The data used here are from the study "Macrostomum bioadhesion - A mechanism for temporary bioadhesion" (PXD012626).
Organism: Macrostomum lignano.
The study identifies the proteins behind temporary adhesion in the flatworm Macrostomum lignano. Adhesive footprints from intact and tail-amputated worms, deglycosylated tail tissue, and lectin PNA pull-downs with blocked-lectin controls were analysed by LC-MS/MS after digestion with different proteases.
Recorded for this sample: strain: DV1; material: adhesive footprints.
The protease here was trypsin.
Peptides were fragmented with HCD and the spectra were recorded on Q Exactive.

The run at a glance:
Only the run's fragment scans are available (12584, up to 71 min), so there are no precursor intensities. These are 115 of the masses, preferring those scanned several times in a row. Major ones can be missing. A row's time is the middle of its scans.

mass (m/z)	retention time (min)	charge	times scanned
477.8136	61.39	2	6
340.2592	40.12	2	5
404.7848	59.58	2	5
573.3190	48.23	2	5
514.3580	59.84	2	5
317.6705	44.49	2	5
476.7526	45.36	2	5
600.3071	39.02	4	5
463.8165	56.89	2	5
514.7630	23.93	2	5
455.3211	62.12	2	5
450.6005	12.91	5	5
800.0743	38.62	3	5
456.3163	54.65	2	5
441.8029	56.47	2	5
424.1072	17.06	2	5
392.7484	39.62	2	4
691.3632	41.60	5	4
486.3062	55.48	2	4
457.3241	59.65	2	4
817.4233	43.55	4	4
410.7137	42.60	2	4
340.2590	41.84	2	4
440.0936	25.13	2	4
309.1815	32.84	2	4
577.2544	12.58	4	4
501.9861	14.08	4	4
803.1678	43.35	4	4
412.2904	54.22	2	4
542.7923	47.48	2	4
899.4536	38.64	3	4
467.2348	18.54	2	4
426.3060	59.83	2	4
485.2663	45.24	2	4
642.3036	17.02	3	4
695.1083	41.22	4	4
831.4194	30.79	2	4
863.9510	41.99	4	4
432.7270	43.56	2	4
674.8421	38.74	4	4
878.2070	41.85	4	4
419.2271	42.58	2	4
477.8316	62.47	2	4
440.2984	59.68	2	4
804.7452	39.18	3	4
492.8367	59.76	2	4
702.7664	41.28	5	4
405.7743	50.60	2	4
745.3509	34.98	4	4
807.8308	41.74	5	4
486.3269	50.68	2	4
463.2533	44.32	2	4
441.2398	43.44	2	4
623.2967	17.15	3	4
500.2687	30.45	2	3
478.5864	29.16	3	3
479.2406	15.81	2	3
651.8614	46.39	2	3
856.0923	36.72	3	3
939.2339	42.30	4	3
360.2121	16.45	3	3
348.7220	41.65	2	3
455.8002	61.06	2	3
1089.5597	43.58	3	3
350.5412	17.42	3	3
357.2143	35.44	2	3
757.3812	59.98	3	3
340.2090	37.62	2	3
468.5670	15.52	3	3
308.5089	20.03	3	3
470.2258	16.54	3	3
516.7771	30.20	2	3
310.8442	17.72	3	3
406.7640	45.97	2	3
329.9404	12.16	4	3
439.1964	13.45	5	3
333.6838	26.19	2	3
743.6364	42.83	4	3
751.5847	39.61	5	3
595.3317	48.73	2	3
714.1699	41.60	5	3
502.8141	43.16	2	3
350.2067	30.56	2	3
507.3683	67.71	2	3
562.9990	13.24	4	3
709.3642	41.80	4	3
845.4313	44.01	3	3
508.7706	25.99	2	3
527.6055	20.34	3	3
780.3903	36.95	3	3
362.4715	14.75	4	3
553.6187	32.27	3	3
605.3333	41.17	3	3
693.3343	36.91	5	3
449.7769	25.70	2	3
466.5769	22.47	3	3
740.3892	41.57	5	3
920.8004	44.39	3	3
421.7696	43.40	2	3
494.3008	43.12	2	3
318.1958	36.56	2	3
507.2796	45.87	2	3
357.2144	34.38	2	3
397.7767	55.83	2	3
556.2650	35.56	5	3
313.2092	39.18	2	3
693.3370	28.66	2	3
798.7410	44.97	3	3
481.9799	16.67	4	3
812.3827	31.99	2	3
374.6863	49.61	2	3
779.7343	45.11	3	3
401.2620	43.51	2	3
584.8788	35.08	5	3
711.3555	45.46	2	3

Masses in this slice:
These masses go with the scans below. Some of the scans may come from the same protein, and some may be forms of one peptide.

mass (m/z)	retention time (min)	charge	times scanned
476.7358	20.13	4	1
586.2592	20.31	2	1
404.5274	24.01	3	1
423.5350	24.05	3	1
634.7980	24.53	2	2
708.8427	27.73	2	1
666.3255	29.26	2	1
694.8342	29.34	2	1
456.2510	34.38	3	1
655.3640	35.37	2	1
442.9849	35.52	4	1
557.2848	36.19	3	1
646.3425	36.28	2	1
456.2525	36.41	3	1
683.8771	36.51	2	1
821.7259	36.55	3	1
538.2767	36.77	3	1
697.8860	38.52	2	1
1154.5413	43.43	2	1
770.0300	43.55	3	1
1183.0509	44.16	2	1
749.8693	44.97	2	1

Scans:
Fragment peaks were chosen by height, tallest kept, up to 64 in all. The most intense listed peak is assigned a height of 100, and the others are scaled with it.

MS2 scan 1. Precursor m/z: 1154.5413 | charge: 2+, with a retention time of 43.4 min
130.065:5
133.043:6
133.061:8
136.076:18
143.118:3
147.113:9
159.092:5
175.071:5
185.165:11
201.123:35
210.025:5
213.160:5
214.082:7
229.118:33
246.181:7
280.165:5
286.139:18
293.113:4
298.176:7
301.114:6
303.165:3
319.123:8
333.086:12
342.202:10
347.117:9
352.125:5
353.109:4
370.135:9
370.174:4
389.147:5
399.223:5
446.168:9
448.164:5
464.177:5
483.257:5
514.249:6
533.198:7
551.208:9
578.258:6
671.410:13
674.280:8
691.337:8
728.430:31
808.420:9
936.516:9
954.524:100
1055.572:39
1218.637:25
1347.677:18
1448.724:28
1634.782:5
Best candidate: DILGDC(+57.02)WTEYTPEGPNTLVK (99%)
From: VWFD domain-containing protein (A0A1I8GGF5)
Interpreted peaks: 147.113 y1, 246.181 y2, 671.410 y6, 728.430 y7, 954.524 y9, 1055.572 y10, 1218.637 y11, 1347.677 y12, 1448.724 y13, 229.118 b2, 342.202 b3, 399.223 b4, 514.249 b5, 674.280 b6, 936.516 y9-18, 201.123 a2, 185.165 internal-LV-28, 213.160 internal-LV, 286.139 internal-LGD, 293.113 internal-EY, 319.123 internal-C(+57.02)W-28, 333.086 internal-GDC(+57.02), 347.117 internal-C(+57.02)W, 370.174 internal-GPNT, 446.168 internal-LGDC(+57.02), 448.164 internal-C(+57.02)WT, 133.043 imm C(cam), 136.076 imm Y, 159.092 imm W

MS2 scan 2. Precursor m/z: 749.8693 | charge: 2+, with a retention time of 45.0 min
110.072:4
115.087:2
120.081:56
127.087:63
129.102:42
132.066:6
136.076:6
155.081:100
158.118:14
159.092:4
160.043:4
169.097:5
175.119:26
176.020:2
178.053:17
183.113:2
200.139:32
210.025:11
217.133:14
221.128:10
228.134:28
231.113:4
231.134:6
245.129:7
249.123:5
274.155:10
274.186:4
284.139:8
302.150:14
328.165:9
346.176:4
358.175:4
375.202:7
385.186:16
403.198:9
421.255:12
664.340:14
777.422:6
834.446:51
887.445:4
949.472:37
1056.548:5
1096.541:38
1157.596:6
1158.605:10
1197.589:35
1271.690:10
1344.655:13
Best candidate: GPFTFDGINEFVR (99%)
From: protein disulfide-isomerase (BOX15_Mlig030607g1, A0A267EG43)
Interpreted peaks: 175.119 y1, 274.186 y2, 421.255 y3, 664.340 y5, 777.422 y6, 834.446 y7, 949.472 y8, 1096.541 y9, 1197.589 y10, 1344.655 y11, 155.081 b2, 302.150 b3, 403.198 b4, 284.139 b3-18, 385.186 b4-18, 127.087 a2, 274.155 a3, 375.202 a4, 200.139 internal-IN-28, 217.133 internal-PF-28, 221.128 internal-FT-28, 228.134 internal-IN, 231.113 internal-FT-18, 245.129 internal-PF, 249.123 internal-FT, 328.165 internal-PFT-18, 346.176 internal-PFT, 120.081 imm F

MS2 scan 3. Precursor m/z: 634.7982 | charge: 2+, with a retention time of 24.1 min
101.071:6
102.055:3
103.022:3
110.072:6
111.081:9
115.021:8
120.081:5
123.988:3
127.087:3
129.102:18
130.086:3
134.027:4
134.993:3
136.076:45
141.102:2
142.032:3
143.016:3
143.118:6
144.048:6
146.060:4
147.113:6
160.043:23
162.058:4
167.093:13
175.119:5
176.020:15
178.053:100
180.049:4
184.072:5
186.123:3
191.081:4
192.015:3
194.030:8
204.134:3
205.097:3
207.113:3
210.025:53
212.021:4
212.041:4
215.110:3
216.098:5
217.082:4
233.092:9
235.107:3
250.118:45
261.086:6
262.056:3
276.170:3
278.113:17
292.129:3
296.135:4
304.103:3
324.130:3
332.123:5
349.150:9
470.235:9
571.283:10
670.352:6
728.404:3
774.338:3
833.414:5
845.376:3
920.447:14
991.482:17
Best candidate: NYASYVTH(+57.02)EK (65%); alternatively NYASYVTHE(+57.02)K (10%)
From: Dynein light chain (BOX15_Mlig021901g1, A0A267F0U4), if the peptide is right
Interpreted peaks for the first candidate: 147.113 y1, 470.235 y3, 571.283 y4, 670.352 y5, 833.414 y6, 920.447 y7, 991.482 y8, 278.113 b2, 349.150 b3, 129.102 y1-18, 130.086 y1-17, 261.086 b2-17, 332.123 b3-17, 250.118 a2, 102.055 imm E, 110.072 imm H, 136.076 imm Y

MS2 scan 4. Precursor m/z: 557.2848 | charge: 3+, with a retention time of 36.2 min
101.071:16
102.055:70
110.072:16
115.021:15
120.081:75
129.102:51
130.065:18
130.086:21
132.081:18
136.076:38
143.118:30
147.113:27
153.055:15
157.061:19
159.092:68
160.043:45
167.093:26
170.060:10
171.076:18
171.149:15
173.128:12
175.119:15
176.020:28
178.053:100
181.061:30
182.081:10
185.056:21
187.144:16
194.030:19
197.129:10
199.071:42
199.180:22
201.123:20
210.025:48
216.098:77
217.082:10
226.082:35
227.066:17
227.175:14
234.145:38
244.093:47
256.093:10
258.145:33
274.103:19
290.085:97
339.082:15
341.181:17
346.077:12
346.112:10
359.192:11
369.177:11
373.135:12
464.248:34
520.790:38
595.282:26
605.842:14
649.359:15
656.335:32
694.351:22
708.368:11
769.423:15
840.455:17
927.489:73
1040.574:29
Best candidate: NEESGLISALH(+57.02)EVSK (65%); alternatively NEESGLISALHE(+57.02)VSK (5%)
From: VWFD domain-containing protein (A0A1I8GGF5), if the peptide is right
Interpreted peaks for the first candidate: 147.113 y1, 234.145 y2, 656.335 y5, 769.423 y6, 840.455 y7, 927.489 y8, 464.248 y8^2, 1040.574 y9, 520.790 y9^2, 605.842 y11^2, 649.359 y12^2, 244.093 b2, 373.135 b3, 129.102 y1-18, 130.086 y1-17, 226.082 b2-18, 227.066 b2-17, 216.098 a2, 256.093 internal-ESG-18, 258.145 internal-SGL, 274.103 internal-ESG, 102.055 imm E, 110.072 imm H

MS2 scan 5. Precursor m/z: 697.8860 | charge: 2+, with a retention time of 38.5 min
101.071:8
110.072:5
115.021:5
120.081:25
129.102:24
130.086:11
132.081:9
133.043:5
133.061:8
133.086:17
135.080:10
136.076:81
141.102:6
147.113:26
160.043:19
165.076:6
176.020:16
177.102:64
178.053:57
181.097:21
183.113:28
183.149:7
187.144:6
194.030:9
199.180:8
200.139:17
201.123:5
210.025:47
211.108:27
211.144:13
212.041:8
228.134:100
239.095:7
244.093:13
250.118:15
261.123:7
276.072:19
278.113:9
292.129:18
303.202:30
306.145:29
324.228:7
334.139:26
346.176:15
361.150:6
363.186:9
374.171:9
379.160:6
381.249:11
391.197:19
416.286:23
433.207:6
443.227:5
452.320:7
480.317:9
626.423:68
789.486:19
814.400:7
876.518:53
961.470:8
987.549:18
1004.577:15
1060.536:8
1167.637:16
Best candidate: LNYQSYPLLGVK (99%)
From: VWFD domain-containing protein (A0A1I8GGF5)
Interpreted peaks: 147.113 y1, 303.202 y3, 416.286 y4, 626.423 y6, 789.486 y7, 876.518 y8, 1004.577 y9, 1167.637 y10, 228.134 b2, 391.197 b3, 129.102 y1-18, 130.086 y1-17, 987.549 y9-17, 211.108 b2-17, 374.171 b3-17, 961.470 b8-18, 200.139 a2, 183.149 internal-PL-28, 211.144 internal-PL, 250.118 internal-NY-28, 261.123 internal-YP, 278.113 internal-NY, 292.129 internal-YQ, 324.228 internal-PLL, 361.150 internal-YQS-18, 379.160 internal-YQS, 381.249 internal-PLLG, 480.317 internal-PLLGV, 101.071 imm Q, 136.076 imm Y

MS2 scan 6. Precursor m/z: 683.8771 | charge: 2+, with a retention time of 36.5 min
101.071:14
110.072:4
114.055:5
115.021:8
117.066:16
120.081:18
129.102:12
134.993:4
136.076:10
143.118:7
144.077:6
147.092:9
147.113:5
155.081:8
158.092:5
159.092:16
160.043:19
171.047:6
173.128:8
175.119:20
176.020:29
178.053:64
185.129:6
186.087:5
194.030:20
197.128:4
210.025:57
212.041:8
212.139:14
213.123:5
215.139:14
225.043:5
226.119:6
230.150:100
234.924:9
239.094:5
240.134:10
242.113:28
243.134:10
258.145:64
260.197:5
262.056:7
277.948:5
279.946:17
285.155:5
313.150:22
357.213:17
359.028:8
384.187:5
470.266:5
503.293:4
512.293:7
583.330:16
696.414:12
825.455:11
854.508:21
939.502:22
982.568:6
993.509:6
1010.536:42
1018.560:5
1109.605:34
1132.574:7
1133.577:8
Best candidate: (+57.02)-SLVANEIASHLR (65%)
From: a variant or close relative of VWFD domain-containing protein (A0A1I8GGF5), if the peptide is right
Interpreted peaks: 175.119 y1, 512.293 y4, 583.330 y5, 696.414 y6, 825.455 y7, 939.502 y8, 1010.536 y9, 1109.605 y10, 258.145 b2, 357.213 b3, 158.092 y1-17, 993.509 y9-17, 240.134 b2-18, 117.066 a1, 230.150 a2, 185.129 internal-IA, 186.087 internal-AN, 215.139 internal-EI-28, 243.134 internal-EI, 285.155 internal-VAN, 110.072 imm H

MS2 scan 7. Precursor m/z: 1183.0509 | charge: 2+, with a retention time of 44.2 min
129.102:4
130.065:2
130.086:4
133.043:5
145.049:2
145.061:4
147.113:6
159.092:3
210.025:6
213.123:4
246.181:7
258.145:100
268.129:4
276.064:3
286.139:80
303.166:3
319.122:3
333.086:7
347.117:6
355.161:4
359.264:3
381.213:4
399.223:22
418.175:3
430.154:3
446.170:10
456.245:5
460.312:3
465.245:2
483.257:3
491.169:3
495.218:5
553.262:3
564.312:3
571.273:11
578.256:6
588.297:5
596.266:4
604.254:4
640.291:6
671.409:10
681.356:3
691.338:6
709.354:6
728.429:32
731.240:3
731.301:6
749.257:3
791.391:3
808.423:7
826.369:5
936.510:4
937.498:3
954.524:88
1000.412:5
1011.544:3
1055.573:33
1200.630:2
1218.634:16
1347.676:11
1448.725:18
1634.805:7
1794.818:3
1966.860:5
Compared with scan 1, this peptide measures about 57.02 Da heavier. Shared peaks include scan 1's y2, y6, y7, y9, y10, y11, y12 and y13. Shifted by that mass: that scan's b2 to 286.139, b3 to 399.223, b4 to 456.245, b5 to 571.273, b6 to 731.301.
Best candidate: (+57.02)-DILGDC(+57.02)WTEYTPEGPNTLVK (55%); alternatively D(+57.02)ILGDC(+57.02)WTEYTPEGPNTLVK (15%)
From: VWFD domain-containing protein (A0A1I8GGF5), if the peptide is right
Interpreted peaks for the first candidate: 147.113 y1, 246.181 y2, 359.264 y3, 460.312 y4, 671.409 y6, 728.429 y7, 954.524 y9, 1055.573 y10, 1218.634 y11, 1347.676 y12, 1448.725 y13, 1634.805 y14, 286.139 b2, 399.223 b3, 456.245 b4, 571.273 b5, 731.301 b6, 129.102 y1-18, 130.086 y1-17, 936.510 y9-18, 937.498 y9-17, 1200.630 y11-18, 268.129 b2-18, 381.213 b3-18, 553.262 b5-18, 1000.412 b8-18, 145.061 a1, 258.145 a2, 276.064 internal-DC(+57.02), 319.122 internal-C(+57.02)W-28, 333.086 internal-GDC(+57.02), 347.117 internal-C(+57.02)W, 446.170 internal-LGDC(+57.02), 495.218 internal-PEGPN, 596.266 internal-PEGPNT, 133.043 imm C(cam), 159.092 imm W

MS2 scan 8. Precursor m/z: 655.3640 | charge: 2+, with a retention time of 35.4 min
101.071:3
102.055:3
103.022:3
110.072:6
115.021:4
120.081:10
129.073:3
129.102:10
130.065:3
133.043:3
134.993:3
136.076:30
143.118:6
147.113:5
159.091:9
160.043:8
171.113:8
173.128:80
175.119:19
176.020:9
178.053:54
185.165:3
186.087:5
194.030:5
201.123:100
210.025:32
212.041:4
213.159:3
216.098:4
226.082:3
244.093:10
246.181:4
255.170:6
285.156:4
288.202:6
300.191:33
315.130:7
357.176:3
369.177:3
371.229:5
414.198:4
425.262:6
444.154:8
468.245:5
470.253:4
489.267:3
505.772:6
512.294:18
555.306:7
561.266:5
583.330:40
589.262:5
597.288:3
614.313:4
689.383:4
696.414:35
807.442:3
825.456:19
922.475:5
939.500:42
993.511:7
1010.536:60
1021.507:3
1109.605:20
Best candidate: SLVANEIASHLR (99%)
From: a variant or close relative of VWFD domain-containing protein (A0A1I8GGF5)
Interpreted peaks: 175.119 y1, 288.202 y2, 425.262 y3, 512.294 y4, 583.330 y5, 696.414 y6, 825.456 y7, 939.500 y8, 470.253 y8^2, 1010.536 y9, 505.772 y9^2, 1109.605 y10, 555.306 y10^2, 201.123 b2, 300.191 b3, 371.229 b4, 614.313 b6, 807.442 y7-18, 922.475 y8-17, 993.511 y9-17, 468.245 b5-17, 597.288 b6-17, 173.128 a2, 143.118 internal-VA-28, 171.113 internal-VA, 185.165 internal-LV-28, 186.087 internal-AN, 213.159 internal-LV, 216.098 internal-NE-28, 226.082 internal-NE-18, 244.093 internal-NE, 285.156 internal-VAN, 315.130 internal-ANE, 357.176 internal-NEI, 414.198 internal-VANE, 102.055 imm E, 110.072 imm H

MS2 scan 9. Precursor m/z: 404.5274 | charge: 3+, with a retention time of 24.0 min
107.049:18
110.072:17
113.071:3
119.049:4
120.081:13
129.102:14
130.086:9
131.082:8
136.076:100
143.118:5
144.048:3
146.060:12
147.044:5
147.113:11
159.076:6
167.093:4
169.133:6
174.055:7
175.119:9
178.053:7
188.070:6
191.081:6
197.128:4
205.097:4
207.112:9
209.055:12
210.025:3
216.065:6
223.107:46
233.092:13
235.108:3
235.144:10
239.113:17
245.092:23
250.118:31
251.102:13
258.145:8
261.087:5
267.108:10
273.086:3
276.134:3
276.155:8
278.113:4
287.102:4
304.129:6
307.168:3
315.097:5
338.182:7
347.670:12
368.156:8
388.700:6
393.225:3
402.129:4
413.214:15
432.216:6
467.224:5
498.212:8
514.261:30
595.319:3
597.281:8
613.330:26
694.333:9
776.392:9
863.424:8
Best candidate: NYASYVTHEK (99%)
From: Dynein light chain (BOX15_Mlig021901g1, A0A267F0U4)
Interpreted peaks: 147.113 y1, 276.155 y2, 413.214 y3, 207.112 y3^2, 514.261 y4, 613.330 y5, 307.168 y5^2, 776.392 y6, 388.700 y6^2, 863.424 y7, 432.216 y7^2, 278.113 b2, 129.102 y1-18, 130.086 y1-17, 258.145 y2-18, 595.319 y5-18, 261.087 b2-17, 250.118 a2, 131.082 internal-AS-28, 159.076 internal-AS, 223.107 internal-SY-28, 233.092 internal-SY-18, 235.108 internal-YA, 239.113 internal-TH, 251.102 internal-SY, 267.108 internal-HE, 338.182 internal-VTH, 368.156 internal-THE, 467.224 internal-VTHE, 110.072 imm H, 136.076 imm Y

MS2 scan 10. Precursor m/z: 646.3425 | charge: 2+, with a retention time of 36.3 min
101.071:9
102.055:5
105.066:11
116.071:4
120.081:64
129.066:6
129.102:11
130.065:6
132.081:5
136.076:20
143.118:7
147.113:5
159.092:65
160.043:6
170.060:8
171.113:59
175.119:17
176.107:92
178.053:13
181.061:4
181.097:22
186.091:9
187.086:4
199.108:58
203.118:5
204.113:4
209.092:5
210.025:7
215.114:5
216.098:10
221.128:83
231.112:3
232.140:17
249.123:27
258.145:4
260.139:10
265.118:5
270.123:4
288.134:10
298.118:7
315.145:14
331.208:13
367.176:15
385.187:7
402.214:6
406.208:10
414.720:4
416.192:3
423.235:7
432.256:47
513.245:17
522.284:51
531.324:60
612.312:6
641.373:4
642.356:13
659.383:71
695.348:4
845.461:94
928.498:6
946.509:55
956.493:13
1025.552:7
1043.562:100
Best candidate: FTPTWQVTVGR (99%)
From: Dynein light chain (BOX15_Mlig021901g1, A0A267F0U4)
Interpreted peaks: 175.119 y1, 232.140 y2, 331.208 y3, 432.256 y4, 531.324 y5, 659.383 y6, 845.461 y7, 423.235 y7^2, 946.509 y8, 1043.562 y9, 522.284 y9^2, 249.123 b2, 215.114 y2-17, 641.373 y6-18, 642.356 y6-17, 414.720 y7-17^2, 928.498 y8-18, 1025.552 y9-18, 231.112 b2-18, 221.128 a2, 171.113 internal-TP-28, 181.097 internal-TP-18, 199.108 internal-TP, 258.145 internal-TVG, 260.139 internal-TW-28, 270.123 internal-TW-18, 288.134 internal-TW, 315.145 internal-WQ, 367.176 internal-PTW-18, 385.187 internal-PTW, 416.192 internal-TWQ, 513.245 internal-PTWQ, 612.312 internal-PTWQV, 101.071 imm Q, 120.081 imm F, 159.092 imm W

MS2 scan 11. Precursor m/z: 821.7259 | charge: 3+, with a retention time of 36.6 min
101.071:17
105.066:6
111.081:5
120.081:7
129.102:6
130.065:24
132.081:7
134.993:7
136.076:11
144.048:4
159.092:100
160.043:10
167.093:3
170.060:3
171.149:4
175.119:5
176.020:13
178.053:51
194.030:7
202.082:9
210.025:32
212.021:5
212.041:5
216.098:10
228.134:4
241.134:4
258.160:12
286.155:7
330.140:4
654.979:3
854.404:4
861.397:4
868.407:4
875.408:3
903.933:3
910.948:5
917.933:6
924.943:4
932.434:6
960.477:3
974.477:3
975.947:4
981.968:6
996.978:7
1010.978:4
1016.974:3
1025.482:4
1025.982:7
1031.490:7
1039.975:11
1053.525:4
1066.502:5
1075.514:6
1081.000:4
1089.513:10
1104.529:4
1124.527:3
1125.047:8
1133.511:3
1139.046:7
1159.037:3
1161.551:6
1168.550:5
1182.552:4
Best candidate: unknown

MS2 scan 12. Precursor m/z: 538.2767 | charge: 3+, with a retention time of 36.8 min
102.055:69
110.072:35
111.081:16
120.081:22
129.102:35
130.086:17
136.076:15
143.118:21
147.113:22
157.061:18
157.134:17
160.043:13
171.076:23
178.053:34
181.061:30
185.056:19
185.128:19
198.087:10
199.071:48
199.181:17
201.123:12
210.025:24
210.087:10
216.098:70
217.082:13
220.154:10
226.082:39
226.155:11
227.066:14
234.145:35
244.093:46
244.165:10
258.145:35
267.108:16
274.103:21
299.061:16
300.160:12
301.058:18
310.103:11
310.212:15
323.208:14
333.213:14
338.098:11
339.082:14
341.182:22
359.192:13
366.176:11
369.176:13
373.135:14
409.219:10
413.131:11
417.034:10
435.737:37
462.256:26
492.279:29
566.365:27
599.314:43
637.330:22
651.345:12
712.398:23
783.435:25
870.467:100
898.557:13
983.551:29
Best candidate: NEESGLISALHEVSK (99%)
From: VWFD domain-containing protein (A0A1I8GGF5)
Interpreted peaks: 147.113 y1, 234.145 y2, 333.213 y3, 462.256 y4, 599.314 y5, 300.160 y5^2, 712.398 y6, 783.435 y7, 870.467 y8, 435.737 y8^2, 983.551 y9, 492.279 y9^2, 244.093 b2, 373.135 b3, 129.102 y1-18, 130.086 y1-17, 226.082 b2-18, 227.066 b2-17, 216.098 a2, 157.134 internal-AL-28, 185.128 internal-AL, 199.071 internal-ES-18, 201.123 internal-IS, 217.082 internal-ES, 258.145 internal-SGL, 267.108 internal-HE, 274.103 internal-ESG, 366.176 internal-HEV, 409.219 internal-SALH, 102.055 imm E, 110.072 imm H

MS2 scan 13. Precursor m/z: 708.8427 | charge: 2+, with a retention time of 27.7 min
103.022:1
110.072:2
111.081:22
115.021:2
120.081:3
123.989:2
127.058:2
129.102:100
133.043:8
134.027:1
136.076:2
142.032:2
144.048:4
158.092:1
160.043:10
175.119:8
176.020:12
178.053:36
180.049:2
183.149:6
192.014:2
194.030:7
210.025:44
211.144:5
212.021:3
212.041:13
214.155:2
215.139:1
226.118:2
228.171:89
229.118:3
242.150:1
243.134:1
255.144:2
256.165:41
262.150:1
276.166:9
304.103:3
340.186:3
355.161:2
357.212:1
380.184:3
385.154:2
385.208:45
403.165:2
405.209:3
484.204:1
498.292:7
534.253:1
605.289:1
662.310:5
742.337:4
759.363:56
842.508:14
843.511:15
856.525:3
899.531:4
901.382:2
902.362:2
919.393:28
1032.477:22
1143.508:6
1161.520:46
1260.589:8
Best candidate: (+57.02)-VVELC(+57.02)PGAEETR (85%)
From: VWFD domain-containing protein (A0A1I8GGF5)
Interpreted peaks: 175.119 y1, 276.166 y2, 405.209 y3, 534.253 y4, 605.289 y5, 662.310 y6, 759.363 y7, 380.184 y7^2, 919.393 y8, 1032.477 y9, 1161.520 y10, 1260.589 y11, 256.165 b2, 385.208 b3, 498.292 b4, 158.092 y1-17, 742.337 y7-17, 901.382 y8-18, 902.362 y8-17, 1143.508 y10-18, 129.102 a1, 228.171 a2, 357.212 a3, 215.139 internal-EL-28, 226.118 internal-PGA, 229.118 internal-VE, 243.134 internal-EL, 355.161 internal-PGAE, 385.154 internal-ELC(+57.02)-18, 403.165 internal-ELC(+57.02), 484.204 internal-PGAEE, 133.043 imm C(cam)

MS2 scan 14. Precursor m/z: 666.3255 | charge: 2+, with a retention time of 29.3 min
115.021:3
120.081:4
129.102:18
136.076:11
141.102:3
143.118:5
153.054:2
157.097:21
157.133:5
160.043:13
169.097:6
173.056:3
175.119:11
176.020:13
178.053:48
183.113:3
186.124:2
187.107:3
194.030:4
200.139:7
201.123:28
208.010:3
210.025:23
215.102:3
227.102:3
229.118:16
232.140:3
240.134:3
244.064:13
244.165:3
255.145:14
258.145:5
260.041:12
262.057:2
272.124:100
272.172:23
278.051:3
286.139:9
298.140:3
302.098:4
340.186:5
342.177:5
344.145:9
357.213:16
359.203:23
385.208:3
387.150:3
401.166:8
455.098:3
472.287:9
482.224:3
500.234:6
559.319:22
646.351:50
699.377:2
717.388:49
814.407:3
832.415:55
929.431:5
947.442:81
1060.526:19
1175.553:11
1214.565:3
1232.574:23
Best candidate: VGDLDDASSLSPR (99%)
From: VWFD domain-containing protein (A0A1I8GGF5)
Interpreted peaks: 175.119 y1, 272.172 y2, 359.203 y3, 472.287 y4, 559.319 y5, 646.351 y6, 717.388 y7, 832.415 y8, 947.442 y9, 1060.526 y10, 1175.553 y11, 1232.574 y12, 157.097 b2, 272.124 b3, 385.208 b4, 500.234 b5, 255.145 y2-17, 342.177 y3-17, 699.377 y7-18, 814.407 y8-18, 929.431 y9-18, 1214.565 y12-18, 482.224 b5-18, 129.102 a2, 357.213 a4, 173.056 internal-GD, 183.113 internal-SL-18, 201.123 internal-SL, 229.118 internal-DL, 286.139 internal-GDL, 302.098 internal-DDA, 344.145 internal-DLD, 401.166 internal-GDLD

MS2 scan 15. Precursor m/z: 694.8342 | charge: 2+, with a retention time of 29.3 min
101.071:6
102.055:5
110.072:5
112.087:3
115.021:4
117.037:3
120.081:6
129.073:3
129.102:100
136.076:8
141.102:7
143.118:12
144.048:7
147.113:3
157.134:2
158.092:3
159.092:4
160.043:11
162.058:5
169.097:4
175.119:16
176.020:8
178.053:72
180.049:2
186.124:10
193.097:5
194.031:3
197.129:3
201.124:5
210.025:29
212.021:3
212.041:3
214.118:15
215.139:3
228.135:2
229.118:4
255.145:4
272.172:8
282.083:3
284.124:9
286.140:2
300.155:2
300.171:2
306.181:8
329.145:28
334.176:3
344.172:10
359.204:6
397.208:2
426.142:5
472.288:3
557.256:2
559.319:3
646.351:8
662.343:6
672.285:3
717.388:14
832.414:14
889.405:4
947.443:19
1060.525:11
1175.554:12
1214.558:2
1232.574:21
Against scan 14, the neutral mass is about 57.02 Da heavier. The peaks in common include that scan's y5, y6, y7, y8, y9, y10, y11 and y12. Moved by the same mass: scan 14's b2 to 214.118, b3 to 329.145, b5 to 557.256.
Best candidate: (+57.02)-VGDLDDASSLSPR (85%)
From: VWFD domain-containing protein (A0A1I8GGF5)
Interpreted peaks: 175.119 y1, 272.172 y2, 359.204 y3, 472.288 y4, 559.319 y5, 646.351 y6, 717.388 y7, 832.414 y8, 947.443 y9, 1060.525 y10, 1175.554 y11, 1232.574 y12, 214.118 b2, 329.145 b3, 557.256 b5, 672.285 b6, 1214.558 b12, 158.092 y1-17, 255.145 y2-17, 129.102 a1, 186.124 a2, 201.124 internal-SL, 229.118 internal-DL, 286.140 internal-GDL, 112.087 imm R-17

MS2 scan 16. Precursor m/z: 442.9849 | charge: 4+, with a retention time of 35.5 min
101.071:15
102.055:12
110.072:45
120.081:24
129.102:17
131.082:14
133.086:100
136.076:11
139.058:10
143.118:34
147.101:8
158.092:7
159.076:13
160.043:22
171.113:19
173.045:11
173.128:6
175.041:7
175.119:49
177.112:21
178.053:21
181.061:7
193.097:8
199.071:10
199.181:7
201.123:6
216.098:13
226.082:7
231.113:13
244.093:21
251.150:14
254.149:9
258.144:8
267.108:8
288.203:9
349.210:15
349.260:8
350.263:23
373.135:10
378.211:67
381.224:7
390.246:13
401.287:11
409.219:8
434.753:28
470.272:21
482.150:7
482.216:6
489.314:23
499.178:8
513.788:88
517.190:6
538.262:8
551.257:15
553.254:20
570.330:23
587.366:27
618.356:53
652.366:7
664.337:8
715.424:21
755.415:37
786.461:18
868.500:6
Compared with scan 12, the neutral mass is about 156.10 Da heavier. The peaks in common include scan 12's b2 and b3. Shifted by that mass, divided by the ion's charge: scan 12's y2 to 390.246 (y3 here), y3 to 489.314 (y4 here), y4 to 618.356 (y5 here), y5 to 755.415 (y6 here), y5^2 to 378.211 (y6^2 here).
Best candidate: NEESGLISALHEVSKR (99%)
From: VWFD domain-containing protein (A0A1I8GGF5)
Interpreted peaks: 175.119 y1, 390.246 y3, 489.314 y4, 618.356 y5, 755.415 y6, 378.211 y6^2, 868.500 y7, 434.753 y7^2, 470.272 y8^2, 513.788 y9^2, 570.330 y10^2, 244.093 b2, 373.135 b3, 517.190 b5, 158.092 y1-17, 226.082 b2-18, 499.178 b5-18, 216.098 a2, 131.082 internal-SA-28, 159.076 internal-SA, 173.128 internal-IS-28, 201.123 internal-IS, 251.150 internal-LH, 258.144 internal-SGL, 267.108 internal-HE, 409.219 internal-SALH, 102.055 imm E, 110.072 imm H
Apparently also in the isolation window: VAQWLLR (2+, m/z 443.27): 171.113 b2, 288.203 y2, 401.287 y3, 587.366 y4, 715.424 y5, 786.461 y6

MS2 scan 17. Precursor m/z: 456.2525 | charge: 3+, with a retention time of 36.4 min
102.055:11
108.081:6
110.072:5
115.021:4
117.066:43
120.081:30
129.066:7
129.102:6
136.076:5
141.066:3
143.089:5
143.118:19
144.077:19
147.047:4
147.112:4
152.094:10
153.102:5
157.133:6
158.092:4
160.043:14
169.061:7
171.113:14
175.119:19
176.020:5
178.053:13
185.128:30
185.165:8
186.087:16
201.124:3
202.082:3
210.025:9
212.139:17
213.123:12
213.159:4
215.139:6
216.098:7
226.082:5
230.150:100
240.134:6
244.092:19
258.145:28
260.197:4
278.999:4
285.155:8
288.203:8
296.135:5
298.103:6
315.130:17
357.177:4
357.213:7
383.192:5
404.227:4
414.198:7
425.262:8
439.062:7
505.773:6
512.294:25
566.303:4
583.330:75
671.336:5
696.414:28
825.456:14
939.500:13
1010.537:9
Relative to scan 8, the neutral mass is about 57.02 Da heavier. Recurring here: that scan's y3, y4, y5, y6, y7, y8, y9 and y9^2. Shifted by that mass: scan 8's b2 to 258.145, b3 to 357.213, b6 to 671.336.
Best candidate: (+57.02)-SLVANEIASHLR (70%)
From: a variant or close relative of VWFD domain-containing protein (A0A1I8GGF5), if the peptide is right
Interpreted peaks: 175.119 y1, 288.203 y2, 425.262 y3, 512.294 y4, 583.330 y5, 696.414 y6, 825.456 y7, 939.500 y8, 1010.537 y9, 505.773 y9^2, 258.145 b2, 357.213 b3, 671.336 b6, 158.092 y1-17, 566.303 y5-17, 404.227 y7-18^2, 240.134 b2-18, 117.066 a1, 230.150 a2, 143.118 internal-VA-28, 157.133 internal-IA-28, 171.113 internal-VA, 185.128 internal-IA, 185.165 internal-LV-28, 186.087 internal-AN, 213.159 internal-LV, 216.098 internal-NE-28, 226.082 internal-NE-18, 244.092 internal-NE, 285.155 internal-VAN, 296.135 internal-ASH, 315.130 internal-ANE, 357.177 internal-NEI, 414.198 internal-VANE, 102.055 imm E, 110.072 imm H

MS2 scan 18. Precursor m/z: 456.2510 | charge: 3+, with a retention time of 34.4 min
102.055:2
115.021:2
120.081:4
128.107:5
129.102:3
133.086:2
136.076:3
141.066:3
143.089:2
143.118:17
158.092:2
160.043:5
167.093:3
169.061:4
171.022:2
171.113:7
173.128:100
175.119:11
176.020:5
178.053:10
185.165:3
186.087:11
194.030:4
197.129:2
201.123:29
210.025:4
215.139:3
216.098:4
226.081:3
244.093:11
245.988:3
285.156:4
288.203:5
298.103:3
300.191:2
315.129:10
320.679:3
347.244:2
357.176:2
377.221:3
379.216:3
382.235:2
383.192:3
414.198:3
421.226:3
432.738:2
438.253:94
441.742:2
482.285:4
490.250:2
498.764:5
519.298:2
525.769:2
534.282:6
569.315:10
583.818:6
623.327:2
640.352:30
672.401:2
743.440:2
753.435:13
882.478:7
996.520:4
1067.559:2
Relative to scan 8, the neutral mass is about 57.02 Da heavier. The peaks in common include that scan's b2, b3, y1 and y2. Shifted by that mass: scan 8's y3 to 482.285, y4 to 569.315, y5 to 640.352, y6 to 753.435, y7 to 882.478.
Best candidate: SLVANEIASH(+57.02)LR (90%)
From: a variant or close relative of VWFD domain-containing protein (A0A1I8GGF5)
Interpreted peaks: 175.119 y1, 288.203 y2, 482.285 y3, 569.315 y4, 640.352 y5, 320.679 y5^2, 753.435 y6, 377.221 y6^2, 882.478 y7, 441.742 y7^2, 996.520 y8, 498.764 y8^2, 1067.559 y9, 534.282 y9^2, 583.818 y10^2, 201.123 b2, 300.191 b3, 158.092 y1-17, 623.327 y5-17, 432.738 y7-18^2, 490.250 y8-17^2, 525.769 y9-17^2, 173.128 a2, 143.118 internal-VA-28, 171.113 internal-VA, 186.087 internal-AN, 216.098 internal-NE-28, 226.081 internal-NE-18, 244.093 internal-NE, 285.156 internal-VAN, 315.129 internal-ANE, 357.176 internal-NEI, 414.198 internal-VANE, 102.055 imm E

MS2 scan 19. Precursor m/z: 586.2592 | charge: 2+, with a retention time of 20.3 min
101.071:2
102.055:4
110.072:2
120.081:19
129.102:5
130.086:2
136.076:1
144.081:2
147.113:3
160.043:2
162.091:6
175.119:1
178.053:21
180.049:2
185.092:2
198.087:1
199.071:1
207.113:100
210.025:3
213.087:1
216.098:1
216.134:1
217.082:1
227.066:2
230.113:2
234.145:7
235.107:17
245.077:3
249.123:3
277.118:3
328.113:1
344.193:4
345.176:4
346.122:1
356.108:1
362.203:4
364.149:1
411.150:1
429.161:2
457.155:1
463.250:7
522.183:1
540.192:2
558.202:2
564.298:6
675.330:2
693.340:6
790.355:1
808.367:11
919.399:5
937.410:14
Best candidate: SFEDETTQSK (99%)
From: VWFD domain-containing protein (A0A1I8GGF5)
Interpreted peaks: 147.113 y1, 234.145 y2, 362.203 y3, 463.250 y4, 564.298 y5, 693.340 y6, 808.367 y7, 937.410 y8, 235.107 b2, 364.149 b3, 129.102 y1-18, 130.086 y1-17, 216.134 y2-18, 344.193 y3-18, 345.176 y3-17, 675.330 y6-18, 790.355 y7-18, 919.399 y8-18, 207.113 a2, 198.087 internal-QS-18, 216.098 internal-QS, 217.082 internal-ED-28, 227.066 internal-ED-18, 230.113 internal-TQ, 245.077 internal-ED, 249.123 internal-FE-28, 277.118 internal-FE, 328.113 internal-DET-18, 346.122 internal-DET, 101.071 imm Q, 102.055 imm E, 120.081 imm F

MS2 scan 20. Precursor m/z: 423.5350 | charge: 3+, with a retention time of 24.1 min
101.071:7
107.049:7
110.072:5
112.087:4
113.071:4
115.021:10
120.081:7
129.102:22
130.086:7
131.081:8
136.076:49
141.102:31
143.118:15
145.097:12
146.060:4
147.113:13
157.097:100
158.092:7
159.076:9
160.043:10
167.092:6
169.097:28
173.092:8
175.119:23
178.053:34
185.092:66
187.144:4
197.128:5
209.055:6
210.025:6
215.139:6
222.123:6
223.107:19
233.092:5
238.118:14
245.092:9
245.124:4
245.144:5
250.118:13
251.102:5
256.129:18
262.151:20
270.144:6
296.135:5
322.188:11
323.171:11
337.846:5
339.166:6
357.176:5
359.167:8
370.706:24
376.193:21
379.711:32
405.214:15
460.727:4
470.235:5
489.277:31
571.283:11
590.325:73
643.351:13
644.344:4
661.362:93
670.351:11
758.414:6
Best candidate: NYASYVTH(+57.02)EK (35%)
From: Dynein light chain (BOX15_Mlig021901g1, A0A267F0U4), if the peptide is right
Interpreted peaks: 147.113 y1, 470.235 y3, 571.283 y4, 670.351 y5, 460.727 y7^2, 129.102 y1-18, 130.086 y1-17, 250.118 a2, 110.072 imm H, 136.076 imm Y

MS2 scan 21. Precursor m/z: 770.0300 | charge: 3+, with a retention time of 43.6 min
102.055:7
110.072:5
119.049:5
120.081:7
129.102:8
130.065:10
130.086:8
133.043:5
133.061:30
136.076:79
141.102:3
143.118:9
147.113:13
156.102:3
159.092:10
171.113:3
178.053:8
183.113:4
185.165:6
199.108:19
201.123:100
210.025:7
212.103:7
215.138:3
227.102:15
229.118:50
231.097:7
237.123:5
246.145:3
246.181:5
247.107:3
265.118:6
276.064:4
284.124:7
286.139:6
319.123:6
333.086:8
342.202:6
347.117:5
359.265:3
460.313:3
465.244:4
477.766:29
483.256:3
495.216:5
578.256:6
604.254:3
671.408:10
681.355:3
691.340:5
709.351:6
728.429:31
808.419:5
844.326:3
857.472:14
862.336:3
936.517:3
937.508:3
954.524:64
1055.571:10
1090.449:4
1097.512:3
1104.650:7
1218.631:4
The same neutral mass as scan 1, in a different charge state and at about the same time. Recurring here: scan 1's b3, y1, y2, y6, y7, y9, y10 and y11.
Best candidate: DILGDC(+57.02)WTEYTPEGPNTLVK (99%)
From: VWFD domain-containing protein (A0A1I8GGF5)
Interpreted peaks: 147.113 y1, 246.181 y2, 359.265 y3, 460.313 y4, 671.408 y6, 728.429 y7, 857.472 y8, 954.524 y9, 477.766 y9^2, 1055.571 y10, 1218.631 y11, 229.118 b2, 342.202 b3, 1090.449 b9, 129.102 y1-18, 130.086 y1-17, 936.517 y9-18, 201.123 a2, 143.118 internal-LG-28, 171.113 internal-LG, 199.108 internal-TP, 212.103 internal-PN, 215.138 internal-TL, 227.102 internal-PE, 231.097 internal-TE, 237.123 internal-YT-28, 247.107 internal-YT-18, 265.118 internal-YT, 276.064 internal-DC(+57.02), 284.124 internal-PEG, 286.139 internal-LGD, 319.123 internal-C(+57.02)W-28, 333.086 internal-GDC(+57.02), 347.117 internal-C(+57.02)W, 495.216 internal-PEGPN, 102.055 imm E, 133.043 imm C(cam), 136.076 imm Y, 159.092 imm W

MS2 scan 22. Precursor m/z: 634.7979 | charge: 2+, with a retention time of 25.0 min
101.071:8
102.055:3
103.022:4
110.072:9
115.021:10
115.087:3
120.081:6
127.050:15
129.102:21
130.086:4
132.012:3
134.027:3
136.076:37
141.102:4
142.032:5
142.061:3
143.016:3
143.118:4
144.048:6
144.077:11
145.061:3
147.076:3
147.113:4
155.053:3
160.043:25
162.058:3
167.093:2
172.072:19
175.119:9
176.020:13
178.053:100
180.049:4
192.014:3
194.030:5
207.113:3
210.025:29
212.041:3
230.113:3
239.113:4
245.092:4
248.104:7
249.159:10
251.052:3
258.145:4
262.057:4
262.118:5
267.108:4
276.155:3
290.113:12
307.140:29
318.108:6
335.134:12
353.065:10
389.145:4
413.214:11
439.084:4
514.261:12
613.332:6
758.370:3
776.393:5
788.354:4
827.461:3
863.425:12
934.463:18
Relative to scan 9, the neutral mass is about 57.02 Da heavier. Recurring here: scan 9's y1, y2, y3, y4, y5, y6 and y7. Moved by the same mass: scan 9's b2 to 335.134.
Best candidate: (+57.02)-NYASYVTHEK (85%)
From: Dynein light chain (BOX15_Mlig021901g1, A0A267F0U4)
Interpreted peaks: 147.113 y1, 276.155 y2, 413.214 y3, 514.261 y4, 613.332 y5, 776.393 y6, 863.425 y7, 934.463 y8, 172.072 b1, 335.134 b2, 129.102 y1-18, 130.086 y1-17, 258.145 y2-18, 318.108 b2-17, 389.145 b3-17, 144.077 a1, 307.140 a2, 102.055 imm E, 110.072 imm H, 136.076 imm Y

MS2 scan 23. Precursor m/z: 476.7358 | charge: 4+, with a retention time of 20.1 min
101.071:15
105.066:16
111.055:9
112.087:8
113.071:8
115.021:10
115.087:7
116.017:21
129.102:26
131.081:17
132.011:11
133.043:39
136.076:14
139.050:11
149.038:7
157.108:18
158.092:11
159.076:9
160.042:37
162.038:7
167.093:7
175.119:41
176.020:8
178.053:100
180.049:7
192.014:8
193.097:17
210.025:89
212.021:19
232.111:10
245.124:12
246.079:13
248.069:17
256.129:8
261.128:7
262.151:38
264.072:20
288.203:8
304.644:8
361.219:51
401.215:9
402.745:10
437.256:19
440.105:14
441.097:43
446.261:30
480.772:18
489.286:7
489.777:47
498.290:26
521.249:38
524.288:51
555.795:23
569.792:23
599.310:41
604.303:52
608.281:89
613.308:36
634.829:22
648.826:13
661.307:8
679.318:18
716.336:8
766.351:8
Best candidate: RPPRPLSSSC(+57.02)SASC(+57.02)VSR (99%)
From: VWFD domain-containing protein (A0A1I8GGF5)
Interpreted peaks: 175.119 y1, 262.151 y2, 361.219 y3, 521.249 y4, 261.128 y4^2, 608.281 y5, 304.644 y5^2, 679.318 y6, 766.351 y7, 402.745 b7^2, 446.261 b8^2, 489.777 b9^2, 569.792 b10^2, 613.308 b11^2, 648.826 b12^2, 157.108 y1-18, 158.092 y1-17, 245.124 y2-17, 661.307 y6-18, 437.256 b8-18^2, 480.772 b9-18^2, 604.303 b11-18^2, 131.081 internal-SA-28, 159.076 internal-SA, 248.069 internal-SC(+57.02), 112.087 imm R-17, 133.043 imm C(cam)

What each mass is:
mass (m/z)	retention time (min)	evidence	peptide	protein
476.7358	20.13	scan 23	RPPRPLSSSC(+57.02)SASC(+57.02)VSR	VWFD domain-containing protein (A0A1I8GGF5)
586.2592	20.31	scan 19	SFEDETTQSK	VWFD domain-containing protein (A0A1I8GGF5)
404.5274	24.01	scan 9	NYASYVTHEK	Dynein light chain (A0A267F0U4)
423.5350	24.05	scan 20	NYASYVTH(+57.02)EK (only a guess)	Dynein light chain (A0A267F0U4), if the peptide is right
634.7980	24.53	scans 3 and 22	(+57.02)-NYASYVTHEK	Dynein light chain (A0A267F0U4)
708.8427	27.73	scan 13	(+57.02)-VVELC(+57.02)PGAEETR	VWFD domain-containing protein (A0A1I8GGF5)
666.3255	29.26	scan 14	VGDLDDASSLSPR	VWFD domain-containing protein (A0A1I8GGF5)
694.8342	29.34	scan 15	(+57.02)-VGDLDDASSLSPR	VWFD domain-containing protein (A0A1I8GGF5)
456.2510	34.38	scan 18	SLVANEIASH(+57.02)LR	a variant or close relative of VWFD domain-containing protein (A0A1I8GGF5)
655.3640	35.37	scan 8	SLVANEIASHLR	a variant or close relative of VWFD domain-containing protein (A0A1I8GGF5)
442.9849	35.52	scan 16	NEESGLISALHEVSKR	VWFD domain-containing protein (A0A1I8GGF5)
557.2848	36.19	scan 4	NEESGLISALH(+57.02)EVSK (uncertain)	VWFD domain-containing protein (A0A1I8GGF5), if the peptide is right
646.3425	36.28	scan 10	FTPTWQVTVGR	Dynein light chain (A0A267F0U4)
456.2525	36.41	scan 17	(+57.02)-SLVANEIASHLR (uncertain)	a variant or close relative of VWFD domain-containing protein (A0A1I8GGF5), if the peptide is right
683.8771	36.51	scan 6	(+57.02)-SLVANEIASHLR (uncertain)	a variant or close relative of VWFD domain-containing protein (A0A1I8GGF5), if the peptide is right
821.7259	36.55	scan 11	unlabelled	-
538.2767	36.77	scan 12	NEESGLISALHEVSK	VWFD domain-containing protein (A0A1I8GGF5)
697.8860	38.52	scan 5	LNYQSYPLLGVK	VWFD domain-containing protein (A0A1I8GGF5)
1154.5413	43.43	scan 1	DILGDC(+57.02)WTEYTPEGPNTLVK	VWFD domain-containing protein (A0A1I8GGF5)
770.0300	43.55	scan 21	DILGDC(+57.02)WTEYTPEGPNTLVK	VWFD domain-containing protein (A0A1I8GGF5)
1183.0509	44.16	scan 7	(+57.02)-DILGDC(+57.02)WTEYTPEGPNTLVK (uncertain)	VWFD domain-containing protein (A0A1I8GGF5), if the peptide is right
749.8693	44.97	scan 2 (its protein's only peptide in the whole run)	GPFTFDGINEFVR	protein disulfide-isomerase (A0A267EG43) (rests on one peptide)

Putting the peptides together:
- Scans 1, 5, 8, 12, 13, 14, 15, 16, 18, 19, 21 and 23: 9 peptides of VWFD domain-containing protein (A0A1I8GGF5) or of its close relatives. Scans 4, 6, 7 and 17 may belong here too.
- Scans 9, 10 and 22: 2 peptides of Dynein light chain (BOX15_Mlig021901g1, A0A267F0U4). These scans cover residues 71-91 of its 111 residues. Scans 3 and 20 may belong here too.